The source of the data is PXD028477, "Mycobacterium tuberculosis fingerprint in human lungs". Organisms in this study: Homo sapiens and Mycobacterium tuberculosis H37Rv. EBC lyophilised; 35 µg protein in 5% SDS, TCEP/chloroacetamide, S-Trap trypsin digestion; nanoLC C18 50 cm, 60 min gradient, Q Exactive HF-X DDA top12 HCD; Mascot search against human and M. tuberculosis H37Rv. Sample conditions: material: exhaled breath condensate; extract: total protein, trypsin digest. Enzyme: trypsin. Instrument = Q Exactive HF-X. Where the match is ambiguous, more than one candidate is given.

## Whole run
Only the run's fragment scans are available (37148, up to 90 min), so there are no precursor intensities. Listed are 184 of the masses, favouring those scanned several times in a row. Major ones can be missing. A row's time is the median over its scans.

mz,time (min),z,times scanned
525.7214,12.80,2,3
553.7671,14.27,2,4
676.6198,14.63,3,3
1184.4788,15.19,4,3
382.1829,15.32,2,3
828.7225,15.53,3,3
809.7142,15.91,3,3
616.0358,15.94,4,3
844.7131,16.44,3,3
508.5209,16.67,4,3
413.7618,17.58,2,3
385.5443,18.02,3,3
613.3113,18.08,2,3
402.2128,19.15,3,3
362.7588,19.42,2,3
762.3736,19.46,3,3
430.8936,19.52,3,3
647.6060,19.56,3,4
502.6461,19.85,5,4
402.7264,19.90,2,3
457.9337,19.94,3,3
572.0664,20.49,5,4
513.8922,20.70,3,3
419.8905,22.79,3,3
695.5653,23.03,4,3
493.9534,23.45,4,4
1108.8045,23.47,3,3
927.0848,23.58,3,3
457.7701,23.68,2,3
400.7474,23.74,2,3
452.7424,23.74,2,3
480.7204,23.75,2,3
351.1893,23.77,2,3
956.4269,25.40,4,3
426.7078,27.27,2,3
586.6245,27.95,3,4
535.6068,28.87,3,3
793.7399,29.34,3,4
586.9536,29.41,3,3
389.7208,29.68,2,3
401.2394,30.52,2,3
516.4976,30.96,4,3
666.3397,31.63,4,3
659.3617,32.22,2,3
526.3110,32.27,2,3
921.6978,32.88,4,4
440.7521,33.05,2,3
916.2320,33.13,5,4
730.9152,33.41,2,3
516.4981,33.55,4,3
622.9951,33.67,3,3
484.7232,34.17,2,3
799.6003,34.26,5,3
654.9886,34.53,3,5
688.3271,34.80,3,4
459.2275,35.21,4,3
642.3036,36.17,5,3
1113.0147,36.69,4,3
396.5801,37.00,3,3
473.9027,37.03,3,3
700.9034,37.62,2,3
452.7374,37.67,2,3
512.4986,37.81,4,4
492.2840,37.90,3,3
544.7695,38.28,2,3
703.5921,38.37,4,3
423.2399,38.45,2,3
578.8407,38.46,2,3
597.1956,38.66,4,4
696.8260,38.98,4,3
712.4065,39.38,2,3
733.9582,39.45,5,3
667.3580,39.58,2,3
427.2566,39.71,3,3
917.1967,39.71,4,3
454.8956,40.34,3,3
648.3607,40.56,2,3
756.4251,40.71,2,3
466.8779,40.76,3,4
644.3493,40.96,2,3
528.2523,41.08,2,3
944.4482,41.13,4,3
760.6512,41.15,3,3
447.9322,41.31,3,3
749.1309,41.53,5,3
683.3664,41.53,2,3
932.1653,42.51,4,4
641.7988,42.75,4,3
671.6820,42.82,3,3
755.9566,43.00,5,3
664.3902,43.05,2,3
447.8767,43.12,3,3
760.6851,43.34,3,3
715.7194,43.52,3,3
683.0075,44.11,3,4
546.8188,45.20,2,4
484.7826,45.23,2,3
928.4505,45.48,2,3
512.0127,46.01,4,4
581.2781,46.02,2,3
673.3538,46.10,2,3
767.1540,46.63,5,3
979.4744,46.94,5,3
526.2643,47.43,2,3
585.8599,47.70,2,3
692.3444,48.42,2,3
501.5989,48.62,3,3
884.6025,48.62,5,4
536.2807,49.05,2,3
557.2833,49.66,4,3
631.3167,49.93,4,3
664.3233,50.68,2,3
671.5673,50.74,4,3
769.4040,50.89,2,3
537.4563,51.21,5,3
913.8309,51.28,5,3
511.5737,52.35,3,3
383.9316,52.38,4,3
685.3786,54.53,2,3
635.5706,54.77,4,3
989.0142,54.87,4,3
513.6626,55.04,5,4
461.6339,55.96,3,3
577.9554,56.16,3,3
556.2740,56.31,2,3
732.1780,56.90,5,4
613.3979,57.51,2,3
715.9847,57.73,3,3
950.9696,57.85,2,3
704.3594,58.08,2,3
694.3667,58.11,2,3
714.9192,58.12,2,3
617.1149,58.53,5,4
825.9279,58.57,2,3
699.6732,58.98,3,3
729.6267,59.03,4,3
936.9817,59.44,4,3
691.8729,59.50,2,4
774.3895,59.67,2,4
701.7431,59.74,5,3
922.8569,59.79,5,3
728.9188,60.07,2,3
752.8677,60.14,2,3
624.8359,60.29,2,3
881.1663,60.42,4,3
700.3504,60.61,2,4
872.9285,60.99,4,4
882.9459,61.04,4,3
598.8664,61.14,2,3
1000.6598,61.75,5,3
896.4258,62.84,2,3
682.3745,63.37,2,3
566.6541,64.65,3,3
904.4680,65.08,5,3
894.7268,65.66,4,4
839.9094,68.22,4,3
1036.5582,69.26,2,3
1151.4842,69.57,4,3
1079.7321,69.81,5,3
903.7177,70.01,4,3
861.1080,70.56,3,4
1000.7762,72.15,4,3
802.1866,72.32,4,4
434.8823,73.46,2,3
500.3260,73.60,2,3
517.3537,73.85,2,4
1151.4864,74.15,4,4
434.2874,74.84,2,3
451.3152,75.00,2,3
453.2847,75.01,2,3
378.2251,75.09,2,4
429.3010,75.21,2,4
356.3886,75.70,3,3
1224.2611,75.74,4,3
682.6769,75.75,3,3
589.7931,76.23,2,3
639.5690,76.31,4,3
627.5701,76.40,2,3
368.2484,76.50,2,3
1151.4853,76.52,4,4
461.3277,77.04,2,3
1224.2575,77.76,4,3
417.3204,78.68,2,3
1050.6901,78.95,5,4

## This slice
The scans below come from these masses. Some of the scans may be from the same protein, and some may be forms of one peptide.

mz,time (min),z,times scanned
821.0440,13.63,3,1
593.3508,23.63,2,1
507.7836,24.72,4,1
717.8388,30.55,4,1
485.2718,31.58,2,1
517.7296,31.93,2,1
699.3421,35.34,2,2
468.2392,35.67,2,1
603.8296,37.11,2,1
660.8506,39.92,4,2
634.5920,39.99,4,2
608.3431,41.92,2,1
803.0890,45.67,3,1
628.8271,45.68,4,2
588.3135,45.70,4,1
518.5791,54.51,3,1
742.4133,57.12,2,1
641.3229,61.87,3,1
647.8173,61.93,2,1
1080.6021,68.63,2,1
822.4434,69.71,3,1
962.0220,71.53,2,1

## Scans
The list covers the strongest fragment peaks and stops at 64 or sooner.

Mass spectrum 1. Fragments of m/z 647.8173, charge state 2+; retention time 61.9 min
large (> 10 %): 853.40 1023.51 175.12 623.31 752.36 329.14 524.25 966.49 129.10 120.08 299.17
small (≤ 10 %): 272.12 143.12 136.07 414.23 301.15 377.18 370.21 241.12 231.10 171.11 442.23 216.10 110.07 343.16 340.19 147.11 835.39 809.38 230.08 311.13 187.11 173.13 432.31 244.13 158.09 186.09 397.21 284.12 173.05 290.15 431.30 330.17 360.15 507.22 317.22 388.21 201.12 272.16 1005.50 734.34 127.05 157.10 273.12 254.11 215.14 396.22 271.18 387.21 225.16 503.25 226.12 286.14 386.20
Marked peaks:
y1	175.12
y2	290.15
y3	377.18
y4	524.25
y5	623.31
y6	752.36
y7	853.40
y8	966.49
y9	1023.51
b2	173.05
b3	272.12
b4	329.14
b5	442.23
y1-NH3	158.09
y2-NH3	273.12
y3-NH3	360.15
y4-NH3	507.22
y6-H2O	734.34
y7-H2O	835.39
y9-H2O++	503.25
b3-H2O	254.11
b4-H2O	311.13
a3	244.13
a4	301.15
a5	414.23
int VG-CO	129.10
int GI-CO	143.12
int VG	157.10
int GI	171.11
int IT	215.14
int TE	231.10
int GIT	272.16
int TEV	330.17
imm F	120.08
Rank 1: GDVGITEVFSDR
Match confidence: 99%
Alternatives: none

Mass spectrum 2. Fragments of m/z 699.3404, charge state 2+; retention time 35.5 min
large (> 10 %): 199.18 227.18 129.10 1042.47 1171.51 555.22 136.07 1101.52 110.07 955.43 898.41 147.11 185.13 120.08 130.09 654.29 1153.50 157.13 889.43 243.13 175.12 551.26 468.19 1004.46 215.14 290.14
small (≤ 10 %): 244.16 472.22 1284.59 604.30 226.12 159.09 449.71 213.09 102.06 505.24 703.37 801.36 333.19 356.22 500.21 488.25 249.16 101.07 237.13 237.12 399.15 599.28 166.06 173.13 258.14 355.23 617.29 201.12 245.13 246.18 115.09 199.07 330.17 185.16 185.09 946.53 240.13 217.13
Marked peaks:
y1	147.11
y2	246.18
y3	468.19
y4	555.22
y5	654.29
y6	801.36
y7	898.41
y7++	449.71
y8	955.43
y9	1042.47
y10	1171.51
y11	1284.59
b2	227.18
b3	356.22
y1-H2O	129.10
y1-NH3	130.09
y10-H2O	1153.50
a2	199.18
int LE-CO	215.14
int PF-CO	217.13
int LE	243.13
int PF	245.13
int LES	330.17
imm E	102.06
imm F	120.08
Rank 1: ILESGPFVSC(cys)VK
Match confidence: 90%
Alternatives: none

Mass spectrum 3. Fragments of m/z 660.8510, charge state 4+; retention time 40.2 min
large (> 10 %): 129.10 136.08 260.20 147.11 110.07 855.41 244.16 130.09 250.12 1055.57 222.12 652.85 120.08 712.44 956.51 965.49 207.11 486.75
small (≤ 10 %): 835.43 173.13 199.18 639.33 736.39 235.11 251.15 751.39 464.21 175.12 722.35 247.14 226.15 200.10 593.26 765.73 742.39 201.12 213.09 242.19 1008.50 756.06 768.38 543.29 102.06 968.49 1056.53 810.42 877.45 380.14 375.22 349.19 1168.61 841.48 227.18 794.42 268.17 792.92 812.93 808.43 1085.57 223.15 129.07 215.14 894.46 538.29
Marked peaks:
y1	147.11
y2	260.20
y3	375.22
y4	538.29
y5	639.33
y6	768.38
y7	855.41
y8	968.49
y10	1168.61
b7	722.35
b8	835.43
b9++	486.75
b10	1085.57
b10++	543.29
b19+++	756.06
y1-H2O	129.10
y1-NH3	130.09
y2-H2O	242.19
int TYD	380.14
imm E	102.06
imm H	110.07
imm Y	136.08
Rank 1: KYASSANLHLPK(hex)LSISETYDLK
Match confidence: 85%
Alternatives: another sequence or form (prob. 15%)

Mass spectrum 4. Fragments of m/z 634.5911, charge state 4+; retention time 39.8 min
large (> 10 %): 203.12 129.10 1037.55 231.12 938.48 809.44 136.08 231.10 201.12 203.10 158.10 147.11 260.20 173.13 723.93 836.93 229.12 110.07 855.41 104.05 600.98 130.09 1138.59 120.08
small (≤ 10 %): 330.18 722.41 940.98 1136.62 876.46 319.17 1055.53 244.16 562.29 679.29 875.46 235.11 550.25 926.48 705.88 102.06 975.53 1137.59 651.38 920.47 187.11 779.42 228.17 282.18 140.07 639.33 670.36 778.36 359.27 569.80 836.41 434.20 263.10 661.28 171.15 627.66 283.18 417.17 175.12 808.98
Marked peaks:
y1	147.11
y2	260.20
y5	639.33
y7	855.41
y9	1055.53
b20++	1138.59
y1-H2O	129.10
y1-NH3	130.09
imm E	102.06
imm H	110.07
imm Y	136.08
Rank 1: KYASSANLHLPK(cam)LSISETYDLK
Match confidence: 15%
Alternatives: KYASSANLH(cam)LPKLSISETYDLK (prob. 15%); another sequence or form (prob. 70%)
Same sequence; the site is what is uncertain.

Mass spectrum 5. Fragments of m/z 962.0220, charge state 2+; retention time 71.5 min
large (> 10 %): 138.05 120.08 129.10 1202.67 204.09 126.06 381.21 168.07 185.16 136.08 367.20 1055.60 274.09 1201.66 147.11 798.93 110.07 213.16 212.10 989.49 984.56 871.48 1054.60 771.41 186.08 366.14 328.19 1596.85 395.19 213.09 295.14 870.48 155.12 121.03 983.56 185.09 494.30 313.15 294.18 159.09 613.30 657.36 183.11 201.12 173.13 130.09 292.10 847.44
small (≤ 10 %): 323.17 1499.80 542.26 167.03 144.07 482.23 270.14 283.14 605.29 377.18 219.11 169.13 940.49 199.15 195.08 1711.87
Marked peaks:
y1	147.11
y2	294.18
y3	381.21
y4	494.30
y5	657.36
y6	771.41
y7	870.48
y8	983.56
y9	1054.60
y10	1201.66
b2	213.16
b3	328.19
y1-H2O	129.10
y1-NH3	130.09
b6-H2O	605.29
a2	185.16
int VNY	377.18
int PN(-nh3)TV	395.19
int PN(-nh3)TVF	542.26
int PN(-nh3)TVFA	613.30
imm F	120.08
imm Y	136.08
Rank 1: VLDPN(-nh3)TVFALVNYISFK
Match confidence: 70%
Alternatives: another sequence or form (prob. 30%)

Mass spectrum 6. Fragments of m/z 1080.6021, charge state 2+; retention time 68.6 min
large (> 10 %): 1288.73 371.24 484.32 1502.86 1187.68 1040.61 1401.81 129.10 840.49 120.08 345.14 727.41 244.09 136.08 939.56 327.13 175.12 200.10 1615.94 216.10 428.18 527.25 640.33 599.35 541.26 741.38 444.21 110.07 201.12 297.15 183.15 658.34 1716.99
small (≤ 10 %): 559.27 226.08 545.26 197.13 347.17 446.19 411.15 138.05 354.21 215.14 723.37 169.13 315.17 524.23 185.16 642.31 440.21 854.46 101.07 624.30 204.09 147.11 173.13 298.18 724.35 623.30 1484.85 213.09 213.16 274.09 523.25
Marked peaks:
y1	175.12
y3	371.24
y4	484.32
y5	599.35
y6	727.41
y7	840.49
y8	939.56
y9	1040.61
y10	1187.68
y11	1288.73
y12	1401.81
y13	1502.86
y14	1615.94
y15	1716.99
b2	201.12
b3	315.17
b4	444.21
b5	545.26
b6	658.34
y3-NH3	354.21
y13-H2O	1484.85
b3-H2O	297.15
b5-H2O	527.25
b6-H2O	640.33
b7-H2O	741.38
b8-H2O	854.46
a2	173.13
int PV-CO	169.13
int VL-CO	185.16
int PV	197.13
int VL	213.16
int TL	215.14
int TN	216.10
int NE-H2O	226.08
int NE	244.09
int TNE-H2O	327.13
int TNE	345.14
int TNET	446.19
imm Q	101.07
imm F	120.08
Rank 1: VTNETLTLTFTVLQDIPVR
Match confidence: 99%
Alternatives: none

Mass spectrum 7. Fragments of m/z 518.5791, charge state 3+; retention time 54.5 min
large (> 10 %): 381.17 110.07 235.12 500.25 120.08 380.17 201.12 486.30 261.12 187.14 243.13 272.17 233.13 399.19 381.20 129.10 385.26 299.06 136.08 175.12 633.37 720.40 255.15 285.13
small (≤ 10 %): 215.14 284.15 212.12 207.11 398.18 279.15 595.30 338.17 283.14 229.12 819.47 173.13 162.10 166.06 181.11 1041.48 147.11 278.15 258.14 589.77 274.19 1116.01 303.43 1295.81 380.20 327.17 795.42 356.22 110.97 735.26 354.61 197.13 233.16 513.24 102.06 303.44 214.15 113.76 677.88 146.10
Marked peaks:
y1	175.12
y2	272.17
y3	385.26
y4	486.30
y5	633.37
y6	720.40
y7	819.47
y8	1041.48
y9++	589.77
b2	229.12
b4	513.24
b5	735.26
y2-NH3	255.15
a2	201.12
imm H	110.07
imm F	120.08
Rank 1: DLFHC(cys)VSFTLPR
Match confidence: 90%
Alternatives: none

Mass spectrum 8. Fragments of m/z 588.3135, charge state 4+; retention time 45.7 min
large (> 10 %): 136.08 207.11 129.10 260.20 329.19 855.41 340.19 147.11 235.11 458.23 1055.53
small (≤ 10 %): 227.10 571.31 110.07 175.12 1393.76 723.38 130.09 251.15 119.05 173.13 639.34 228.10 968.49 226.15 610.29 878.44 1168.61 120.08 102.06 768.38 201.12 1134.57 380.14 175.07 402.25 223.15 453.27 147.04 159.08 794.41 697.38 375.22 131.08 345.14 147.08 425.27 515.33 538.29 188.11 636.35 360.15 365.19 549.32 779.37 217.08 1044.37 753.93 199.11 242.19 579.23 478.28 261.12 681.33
Compared with scan 3, the neutral mass is about 290.15 Da lighter. The peaks in common include that scan's y2, y3, y4, y5, y6, y7, y8 and y10.
Marked peaks:
y1	147.11
y2	260.20
y3	375.22
y4	538.29
y5	639.34
y6	768.38
y7	855.41
y8	968.49
y9	1055.53
y10	1168.61
y12	1393.76
y12++	697.38
y13++	753.93
b2	235.11
y1-H2O	129.10
y1-NH3	130.09
y2-H2O	242.19
a2	207.11
int AS-CO	131.08
int SS-CO	147.08
int AS	159.08
int LS-CO	173.13
int SS	175.07
int LS	201.12
int SE	217.08
int LH-CO	223.15
int PK	226.15
int LH	251.15
int SSAN	360.15
int NLH	365.19
int TYD	380.14
int NLHL	478.28
imm E	102.06
imm H	110.07
imm Y	136.08
Rank 1: YASSANLHLPKLSISETYDLK
Match confidence: 99%
Alternatives: none

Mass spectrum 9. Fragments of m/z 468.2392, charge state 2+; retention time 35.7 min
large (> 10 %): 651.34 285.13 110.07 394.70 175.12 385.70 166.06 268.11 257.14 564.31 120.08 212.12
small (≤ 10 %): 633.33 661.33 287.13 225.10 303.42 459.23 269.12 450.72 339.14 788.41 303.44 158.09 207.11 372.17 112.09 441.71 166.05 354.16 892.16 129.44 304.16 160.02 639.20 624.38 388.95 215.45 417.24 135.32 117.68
Marked peaks:
y1	175.12
y2	304.16
y3	417.24
y4	564.31
y5	651.34
y6	788.41
y6++	394.70
b2	285.13
b3	372.17
y1-NH3	158.09
y2-NH3	287.13
y5-H2O	633.33
y6-H2O++	385.70
b3-H2O	354.16
a2	257.14
p-H2O++	459.23
int HS	225.10
imm H	110.07
imm R-NH3	112.09
imm F	120.08
Rank 1: FHSFIER
Match confidence: 99%
Alternatives: none

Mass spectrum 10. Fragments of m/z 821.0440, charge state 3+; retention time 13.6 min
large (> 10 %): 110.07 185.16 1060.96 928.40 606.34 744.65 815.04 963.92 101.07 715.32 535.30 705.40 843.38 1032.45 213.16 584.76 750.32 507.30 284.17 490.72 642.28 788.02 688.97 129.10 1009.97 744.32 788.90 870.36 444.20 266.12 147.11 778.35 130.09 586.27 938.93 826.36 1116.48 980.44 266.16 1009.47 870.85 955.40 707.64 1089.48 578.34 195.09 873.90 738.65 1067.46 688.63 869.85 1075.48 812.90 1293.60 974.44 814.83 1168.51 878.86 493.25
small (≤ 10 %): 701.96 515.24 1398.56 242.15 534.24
Marked peaks:
y1	147.11
y2	284.17
y3	444.20
y4	515.24
y5	586.27
y6	715.32
y7	843.38
y8	980.44
y8++	490.72
y9	1067.46
y9++	534.24
y10	1168.51
y10++	584.76
y11++	642.28
y12	1398.56
y13++	750.32
y14++	814.83
y15++	878.86
y16++	928.40
y17++	963.92
y18++	1032.45
y19++	1060.96
y19+++	707.64
y21+++	788.02
b2	213.16
b5	535.30
b6	606.34
b7	705.40
b12	1293.60
b16++	873.90
b19++	1009.47
b20++	1089.48
y1-H2O	129.10
y1-NH3	130.09
y2-H2O	266.16
y7-NH3	826.36
y15-H2O++	869.85
y15-NH3++	870.36
y17-NH3++	955.40
y20-NH3++	1116.48
a2	185.16
a5	507.30
a6	578.34
p-H2O+++	815.04
int GH	195.09
int LQ	242.15
int HQ	266.12
imm Q	101.07
imm H	110.07
b19++ 13C	1009.97
Rank 1: VLQGHAVQETDDTSHQEAAC(cam)HK
Match confidence: 99%
Alternatives: none

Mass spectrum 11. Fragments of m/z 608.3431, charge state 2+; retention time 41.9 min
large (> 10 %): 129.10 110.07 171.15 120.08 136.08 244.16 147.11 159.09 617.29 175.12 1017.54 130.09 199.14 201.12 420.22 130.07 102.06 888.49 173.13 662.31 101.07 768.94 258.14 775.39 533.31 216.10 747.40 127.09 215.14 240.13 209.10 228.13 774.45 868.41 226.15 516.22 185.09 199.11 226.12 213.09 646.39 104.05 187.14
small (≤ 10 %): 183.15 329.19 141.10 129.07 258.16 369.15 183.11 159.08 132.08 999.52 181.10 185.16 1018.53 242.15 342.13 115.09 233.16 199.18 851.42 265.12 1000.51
Marked peaks:
y1	147.11
y3	420.22
y4	533.31
y5	646.39
y7	774.45
y8	888.49
y9	1017.54
b2	199.14
y1-H2O	129.10
y1-NH3	130.09
y9-H2O	999.52
y9-NH3	1000.51
a2	171.15
int GAL	242.15
imm E	102.06
imm W	159.09
Rank 1: VVENGALLSWK
Match confidence: 99%
Alternatives: none

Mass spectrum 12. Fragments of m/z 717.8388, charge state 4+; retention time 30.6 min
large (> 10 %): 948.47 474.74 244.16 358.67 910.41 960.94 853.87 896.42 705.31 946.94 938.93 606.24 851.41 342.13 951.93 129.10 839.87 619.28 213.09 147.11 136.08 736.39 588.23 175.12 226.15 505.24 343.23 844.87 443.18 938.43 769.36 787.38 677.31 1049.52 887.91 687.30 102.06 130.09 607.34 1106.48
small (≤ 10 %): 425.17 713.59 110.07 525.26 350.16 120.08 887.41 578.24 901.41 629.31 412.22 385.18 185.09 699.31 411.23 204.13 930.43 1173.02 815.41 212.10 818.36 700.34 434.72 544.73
Marked peaks:
y1	175.12
y4	505.24
y5	619.28
y6++	358.67
y7	815.41
y16++	896.42
y21+++	769.36
b18++	946.94
y6-NH3	699.31
y6-NH3++	350.16
y16-H2O++	887.41
y16-NH3++	887.91
b18-NH3++	938.43
imm E	102.06
b18-NH3++ 13C	938.93
Rank 1: NSSLC(cam)ALC(cam)IGSEKGTGKEC(cam)VPNSNER isolated at M+1
Match confidence: 85%
Alternatives: another sequence or form (prob. 15%)

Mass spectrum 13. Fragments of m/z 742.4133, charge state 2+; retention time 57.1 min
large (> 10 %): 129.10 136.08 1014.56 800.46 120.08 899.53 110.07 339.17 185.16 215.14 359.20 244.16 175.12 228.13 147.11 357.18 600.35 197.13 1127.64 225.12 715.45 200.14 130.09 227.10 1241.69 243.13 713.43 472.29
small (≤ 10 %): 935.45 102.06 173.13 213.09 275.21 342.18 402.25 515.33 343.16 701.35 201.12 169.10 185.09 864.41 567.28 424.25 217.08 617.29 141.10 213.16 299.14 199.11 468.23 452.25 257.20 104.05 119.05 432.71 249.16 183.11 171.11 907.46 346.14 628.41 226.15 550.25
Marked peaks:
y1	175.12
y3	359.20
y4	472.29
y5	600.35
y6	713.43
y7	800.46
y8	899.53
y9	1014.56
y10	1127.64
y11	1241.69
b2	243.13
b3	357.18
y3-NH3	342.18
b2-H2O	225.12
b3-H2O	339.17
b4-H2O	452.25
b5-H2O	567.28
a1	102.06
a2	215.14
int NLD	343.16
Rank 1: ELNLDVSIQLPSR
Match confidence: 50%
Alternatives: ELNLDVSLQLPSR (prob. 50%)
The I/L forms fit the peaks equally well.

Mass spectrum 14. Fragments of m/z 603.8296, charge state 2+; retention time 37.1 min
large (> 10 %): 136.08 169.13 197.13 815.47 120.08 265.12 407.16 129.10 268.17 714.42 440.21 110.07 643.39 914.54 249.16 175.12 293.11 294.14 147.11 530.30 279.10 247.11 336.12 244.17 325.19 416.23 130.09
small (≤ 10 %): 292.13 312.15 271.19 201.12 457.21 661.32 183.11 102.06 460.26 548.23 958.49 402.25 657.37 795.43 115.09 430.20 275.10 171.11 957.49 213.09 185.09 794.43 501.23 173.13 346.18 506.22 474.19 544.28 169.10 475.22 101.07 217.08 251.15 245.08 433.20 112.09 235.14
Marked peaks:
y1	175.12
y3	402.25
y4	530.30
y5	643.39
y6	714.42
y7	815.47
y8	914.54
b2	293.11
b2-H2O	275.10
b4-H2O	475.22
a1	102.06
a2	265.12
imm Q	101.07
imm R-NH3	112.09
imm Y	136.08
Rank 1: EYVTALQNLR
Match confidence: 99%
Alternatives: none

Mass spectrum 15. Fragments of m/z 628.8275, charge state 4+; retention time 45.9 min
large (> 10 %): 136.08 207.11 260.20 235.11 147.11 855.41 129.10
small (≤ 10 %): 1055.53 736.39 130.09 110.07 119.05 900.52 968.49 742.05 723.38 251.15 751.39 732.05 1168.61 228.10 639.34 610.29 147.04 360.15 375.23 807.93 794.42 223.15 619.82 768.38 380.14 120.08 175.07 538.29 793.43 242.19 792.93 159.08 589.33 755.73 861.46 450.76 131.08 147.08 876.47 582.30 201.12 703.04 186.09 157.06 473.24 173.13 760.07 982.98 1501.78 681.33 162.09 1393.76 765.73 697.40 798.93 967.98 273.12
Marked peaks:
y1	147.11
y2	260.20
y3	375.23
y4	538.29
y5	639.34
y6	768.38
y7	855.41
y8	968.49
y9	1055.53
y10	1168.61
y19+++	760.07
b2	235.11
y1-H2O	129.10
y1-NH3	130.09
y2-H2O	242.19
a2	207.11
int AS-CO	131.08
int SS-CO	147.08
int SS-H2O	157.06
int AS	159.08
int LS-CO	173.13
int SS	175.07
int AN	186.09
int LS	201.12
int LH-CO	223.15
int LH	251.15
int SAN	273.12
int SSAN	360.15
int TYD	380.14
imm H	110.07
imm Y	136.08
Rank 1: YASSANLHLPK(hex)LSISETYDLK
Match confidence: 45%
Alternatives: another sequence or form (prob. 55%)

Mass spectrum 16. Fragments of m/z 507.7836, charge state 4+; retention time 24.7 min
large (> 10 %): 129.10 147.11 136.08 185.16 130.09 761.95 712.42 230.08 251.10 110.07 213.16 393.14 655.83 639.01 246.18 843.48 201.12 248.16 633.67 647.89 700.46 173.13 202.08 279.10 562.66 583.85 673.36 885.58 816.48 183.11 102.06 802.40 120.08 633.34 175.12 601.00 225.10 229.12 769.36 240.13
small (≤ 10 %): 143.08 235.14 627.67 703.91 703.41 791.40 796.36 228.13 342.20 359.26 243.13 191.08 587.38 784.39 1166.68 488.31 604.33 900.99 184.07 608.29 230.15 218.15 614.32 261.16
Marked peaks:
y1	147.11
y2	246.18
y3	359.26
y4	488.31
y5	587.38
y6	700.46
y8	885.58
y11	1166.68
y11++	583.85
y12++	647.89
y13++	712.42
y14++	761.95
y15++	843.48
y15+++	562.66
y16++	900.99
y16+++	601.00
y17+++	639.01
b2	228.13
y1-H2O	129.10
y1-NH3	130.09
y13-H2O++	703.41
y13-NH3++	703.91
b12-H2O++	655.83
int IV-CO	185.16
int VE-CO	201.12
int ND-CO	202.08
int IV	213.16
int SH	225.10
int VE	229.12
int ND	230.08
int EL	243.13
int DY-CO	251.10
int DY	279.10
int IVE	342.20
int NDY	393.14
imm E	102.06
imm H	110.07
imm Y	136.08
Rank 1: INDYVEKGSHGKIVELVK
Match confidence: 99%
Alternatives: none

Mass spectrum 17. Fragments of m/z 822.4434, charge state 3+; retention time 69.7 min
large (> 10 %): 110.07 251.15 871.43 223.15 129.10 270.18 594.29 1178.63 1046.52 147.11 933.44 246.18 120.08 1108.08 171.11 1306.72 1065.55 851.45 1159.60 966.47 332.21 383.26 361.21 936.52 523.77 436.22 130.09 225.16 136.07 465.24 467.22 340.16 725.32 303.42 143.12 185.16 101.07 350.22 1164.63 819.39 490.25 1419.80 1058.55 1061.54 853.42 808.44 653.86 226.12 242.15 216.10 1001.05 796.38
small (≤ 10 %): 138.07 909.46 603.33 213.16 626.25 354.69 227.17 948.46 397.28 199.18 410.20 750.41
Marked peaks:
y1	147.11
y2	246.18
y12++	653.86
b7	819.39
b7++	410.20
b11	1159.60
b20++	1046.52
y1-H2O	129.10
y1-NH3	130.09
int LGIL	397.28
imm Q	101.07
imm H	110.07
Rank 1: KAE(-h2o)EEHLGILGPQLHADVGDKVK
Match confidence: 10%
Alternatives: KAEE(-h2o)EHLGILGPQLHADVGDKVK (prob. 10%); KAEEE(-h2o)HLGILGPQLHADVGDKVK (prob. 10%); another sequence or form (prob. 70%)
Same sequence; the site is what is uncertain.
Protein: Ceruloplasmin (CP, P00450), if the peptide is right

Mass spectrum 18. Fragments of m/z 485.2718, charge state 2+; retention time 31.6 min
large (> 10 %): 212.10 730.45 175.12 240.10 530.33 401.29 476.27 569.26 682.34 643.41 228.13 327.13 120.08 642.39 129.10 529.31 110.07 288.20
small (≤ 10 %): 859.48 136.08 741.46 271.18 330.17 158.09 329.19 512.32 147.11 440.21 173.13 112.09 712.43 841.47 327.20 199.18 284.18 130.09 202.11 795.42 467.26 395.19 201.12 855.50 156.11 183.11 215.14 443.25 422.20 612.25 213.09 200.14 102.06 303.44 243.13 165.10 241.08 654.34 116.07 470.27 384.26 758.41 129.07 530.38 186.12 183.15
Marked peaks:
y1	175.12
y2	288.20
y3	401.29
y4	530.33
y5	643.41
y6	730.45
y7	841.47
b2	240.10
b3	327.13
b4	440.21
b5	569.26
b6	682.34
b7	795.42
y1-NH3	158.09
y2-NH3	271.18
y3-NH3	384.26
y4-H2O	512.32
y6-H2O	712.43
b4-H2O	422.20
a2	212.10
a6	654.34
p-H2O++	476.27
int SL-CO	173.13
int SL-H2O	183.11
int SL	201.12
int LE-CO	215.14
int LE	243.13
int SLE	330.17
int SLEL	443.25
imm E	102.06
imm R-NH3	112.09
Rank 1: QE(-h2o)SLELIR
Match confidence: 80%
Alternatives: another sequence or form (prob. 20%)

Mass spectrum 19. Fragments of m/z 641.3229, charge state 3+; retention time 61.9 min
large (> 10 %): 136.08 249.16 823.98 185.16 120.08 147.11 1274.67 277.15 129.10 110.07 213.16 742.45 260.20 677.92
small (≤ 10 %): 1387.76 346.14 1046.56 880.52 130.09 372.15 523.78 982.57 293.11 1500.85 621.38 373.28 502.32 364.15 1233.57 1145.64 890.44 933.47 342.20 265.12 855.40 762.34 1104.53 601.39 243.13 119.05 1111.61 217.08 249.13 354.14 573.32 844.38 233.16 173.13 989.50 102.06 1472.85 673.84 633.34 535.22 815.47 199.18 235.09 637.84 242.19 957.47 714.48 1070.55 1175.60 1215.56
Marked peaks:
y2	235.09
y3	372.15
y4	535.22
y6	762.34
y7	890.44
y8	989.50
y9	1104.53
y10	1233.57
y11++	673.84
y14++	855.40
b2	213.16
b11	1274.67
b11++	637.84
b12	1387.76
y2-H2O	217.08
y3-H2O	354.14
y10-H2O	1215.56
a2	185.16
int LE	243.13
int TF	249.13
int LY-CO	249.16
int LY	277.15
int DTF-H2O	346.14
int DTF	364.15
imm E	102.06
imm H	110.07
imm F	120.08
imm Y	136.08
Rank 1: LVDTFLEDVKNLYHSE
Match confidence: 99%
Alternatives: none

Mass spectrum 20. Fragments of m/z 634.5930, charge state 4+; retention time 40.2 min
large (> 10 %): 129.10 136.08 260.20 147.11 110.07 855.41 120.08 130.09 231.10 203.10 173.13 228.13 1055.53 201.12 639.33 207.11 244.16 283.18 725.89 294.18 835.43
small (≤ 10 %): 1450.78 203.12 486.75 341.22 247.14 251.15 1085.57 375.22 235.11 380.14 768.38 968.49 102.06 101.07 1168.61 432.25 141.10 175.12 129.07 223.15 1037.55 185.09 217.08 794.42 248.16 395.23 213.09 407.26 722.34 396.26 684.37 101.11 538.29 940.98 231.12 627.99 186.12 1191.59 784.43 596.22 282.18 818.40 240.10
Relative to scan 3, this peptide measures about 105.03 Da lighter. The peaks in common include that scan's y2, y3, y4, y5, y6, y7, y8 and y10.
Marked peaks:
y1	147.11
y2	260.20
y3	375.22
y4	538.29
y5	639.33
y6	768.38
y7	855.41
y8	968.49
y9	1055.53
y10	1168.61
y12	1450.78
y12++	725.89
b7	722.34
b8	835.43
b9++	486.75
b10	1085.57
b12++	684.37
b14++	784.43
y1-H2O	129.10
y1-NH3	130.09
b8-NH3	818.40
a1	101.11
int LS-CO	173.13
int LS	201.12
int ET-CO	203.10
int YA-CO	207.11
int ET-H2O	213.09
int SE	217.08
int LH-CO	223.15
int NL	228.13
int ET	231.10
int YA	235.11
int LH	251.15
int PK(cam)	283.18
int TYD	380.14
int LPK(cam)	396.26
imm E	102.06
imm H	110.07
imm Y	136.08
Rank 1: KYASSANLHLPK(cam)LSISETYDLK
Match confidence: 75%
Alternatives: another sequence or form (prob. 25%)

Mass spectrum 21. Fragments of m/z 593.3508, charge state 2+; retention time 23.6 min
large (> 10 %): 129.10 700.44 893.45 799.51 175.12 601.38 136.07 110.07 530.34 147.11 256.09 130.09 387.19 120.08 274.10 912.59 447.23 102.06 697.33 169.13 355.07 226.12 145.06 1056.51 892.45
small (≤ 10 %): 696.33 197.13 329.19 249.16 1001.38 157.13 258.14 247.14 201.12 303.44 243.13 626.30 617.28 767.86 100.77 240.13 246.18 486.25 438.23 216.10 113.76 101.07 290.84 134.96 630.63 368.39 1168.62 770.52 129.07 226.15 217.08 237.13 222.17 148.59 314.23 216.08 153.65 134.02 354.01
Marked peaks:
y1	175.12
y4	530.34
y5	601.38
y6	700.44
y7	799.51
y8	912.59
b2	145.06
b3	274.10
b4	387.19
b5	486.25
b3-H2O	256.09
imm E	102.06
Rank 1: GSELVVAGK(cam)LR
Match confidence: 70%
Alternatives: another sequence or form (prob. 30%)

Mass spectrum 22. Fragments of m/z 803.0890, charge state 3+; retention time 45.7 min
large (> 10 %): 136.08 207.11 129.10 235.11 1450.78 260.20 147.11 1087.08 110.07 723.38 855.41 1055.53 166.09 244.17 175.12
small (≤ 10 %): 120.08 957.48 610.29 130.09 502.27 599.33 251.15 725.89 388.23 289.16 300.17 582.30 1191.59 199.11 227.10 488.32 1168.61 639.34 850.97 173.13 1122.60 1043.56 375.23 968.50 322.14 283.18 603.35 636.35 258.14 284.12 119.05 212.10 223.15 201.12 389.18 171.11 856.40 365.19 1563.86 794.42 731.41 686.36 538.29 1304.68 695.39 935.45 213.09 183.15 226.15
Compared with scan 8, the neutral mass is about 57.02 Da heavier. The peaks in common include that scan's y2, y3, y4, y5, y7, y8, y9 and y10. Shifted by that mass, divided by the ion's charge: scan 8's y12 to 1450.78, y12++ to 725.89.
Marked peaks:
y1	147.11
y2	260.20
y3	375.23
y4	538.29
y5	639.34
y7	855.41
y8	968.50
y9	1055.53
y10	1168.61
y12	1450.78
y12++	725.89
y13	1563.86
y14++	850.97
y18++	1043.56
y19++	1087.08
y20++	1122.60
b2	235.11
b3	322.14
b9	957.48
y1-H2O	129.10
y1-NH3	130.09
a2	207.11
int LS-CO	173.13
int LS	201.12
int LH-CO	223.15
int LH	251.15
int PK(cam)	283.18
int NLH	365.19
imm H	110.07
imm Y	136.08
Rank 1: YASSANLHLPK(cam)LSISETYDLK
Match confidence: 75%
Alternatives: another sequence or form (prob. 25%)

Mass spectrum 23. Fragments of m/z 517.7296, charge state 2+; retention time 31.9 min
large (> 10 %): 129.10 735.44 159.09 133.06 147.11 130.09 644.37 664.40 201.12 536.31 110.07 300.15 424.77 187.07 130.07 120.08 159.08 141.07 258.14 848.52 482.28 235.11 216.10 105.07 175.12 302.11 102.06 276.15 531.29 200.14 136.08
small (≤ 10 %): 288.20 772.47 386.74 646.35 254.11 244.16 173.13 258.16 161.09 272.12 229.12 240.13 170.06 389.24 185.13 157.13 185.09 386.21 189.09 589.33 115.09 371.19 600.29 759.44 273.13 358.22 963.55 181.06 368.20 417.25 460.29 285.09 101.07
Marked peaks:
y1	133.06
b2	189.09
y2-NH3	302.11
a2	161.09
imm W	159.09
Rank 1: TSDANINWN
Match confidence: 30%
Alternatives: another sequence or form (prob. 70%)

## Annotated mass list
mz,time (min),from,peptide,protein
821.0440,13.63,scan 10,VLQGHAVQETDDTSHQEAAC(cam)HK,-
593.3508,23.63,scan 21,GSELVVAGK(cam)LR (uncertain),-
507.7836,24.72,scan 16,INDYVEKGSHGKIVELVK,-
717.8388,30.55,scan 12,NSSLC(cam)ALC(cam)IGSEKGTGKEC(cam)VPNSNER isolated at M+1,-
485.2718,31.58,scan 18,QE(-h2o)SLELIR (uncertain),-
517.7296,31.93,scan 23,TSDANINWN (only a guess),-
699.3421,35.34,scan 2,ILESGPFVSC(cys)VK,-
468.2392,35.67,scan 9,FHSFIER,-
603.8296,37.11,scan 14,EYVTALQNLR,-
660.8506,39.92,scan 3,KYASSANLHLPK(hex)LSISETYDLK,-
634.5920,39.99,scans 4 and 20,KYASSANLHLPK(cam)LSISETYDLK (uncertain),-
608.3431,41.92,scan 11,VVENGALLSWK,-
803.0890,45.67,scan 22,YASSANLHLPK(cam)LSISETYDLK (uncertain),-
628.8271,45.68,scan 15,YASSANLHLPK(hex)LSISETYDLK (only a guess),-
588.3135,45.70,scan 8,YASSANLHLPKLSISETYDLK,-
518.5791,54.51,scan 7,DLFHC(cys)VSFTLPR,-
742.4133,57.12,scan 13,ELNLDVSIQLPSR (I or L uncertain),-
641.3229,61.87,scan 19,LVDTFLEDVKNLYHSE,-
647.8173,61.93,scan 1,GDVGITEVFSDR,-
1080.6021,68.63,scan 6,VTNETLTLTFTVLQDIPVR,-
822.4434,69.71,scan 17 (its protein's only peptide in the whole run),KAE(-h2o)EEHLGILGPQLHADVGDKVK (only a guess),"CP, if the peptide is right (rests on one peptide)"
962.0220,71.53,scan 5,VLDPN(-nh3)TVFALVNYISFK (uncertain),-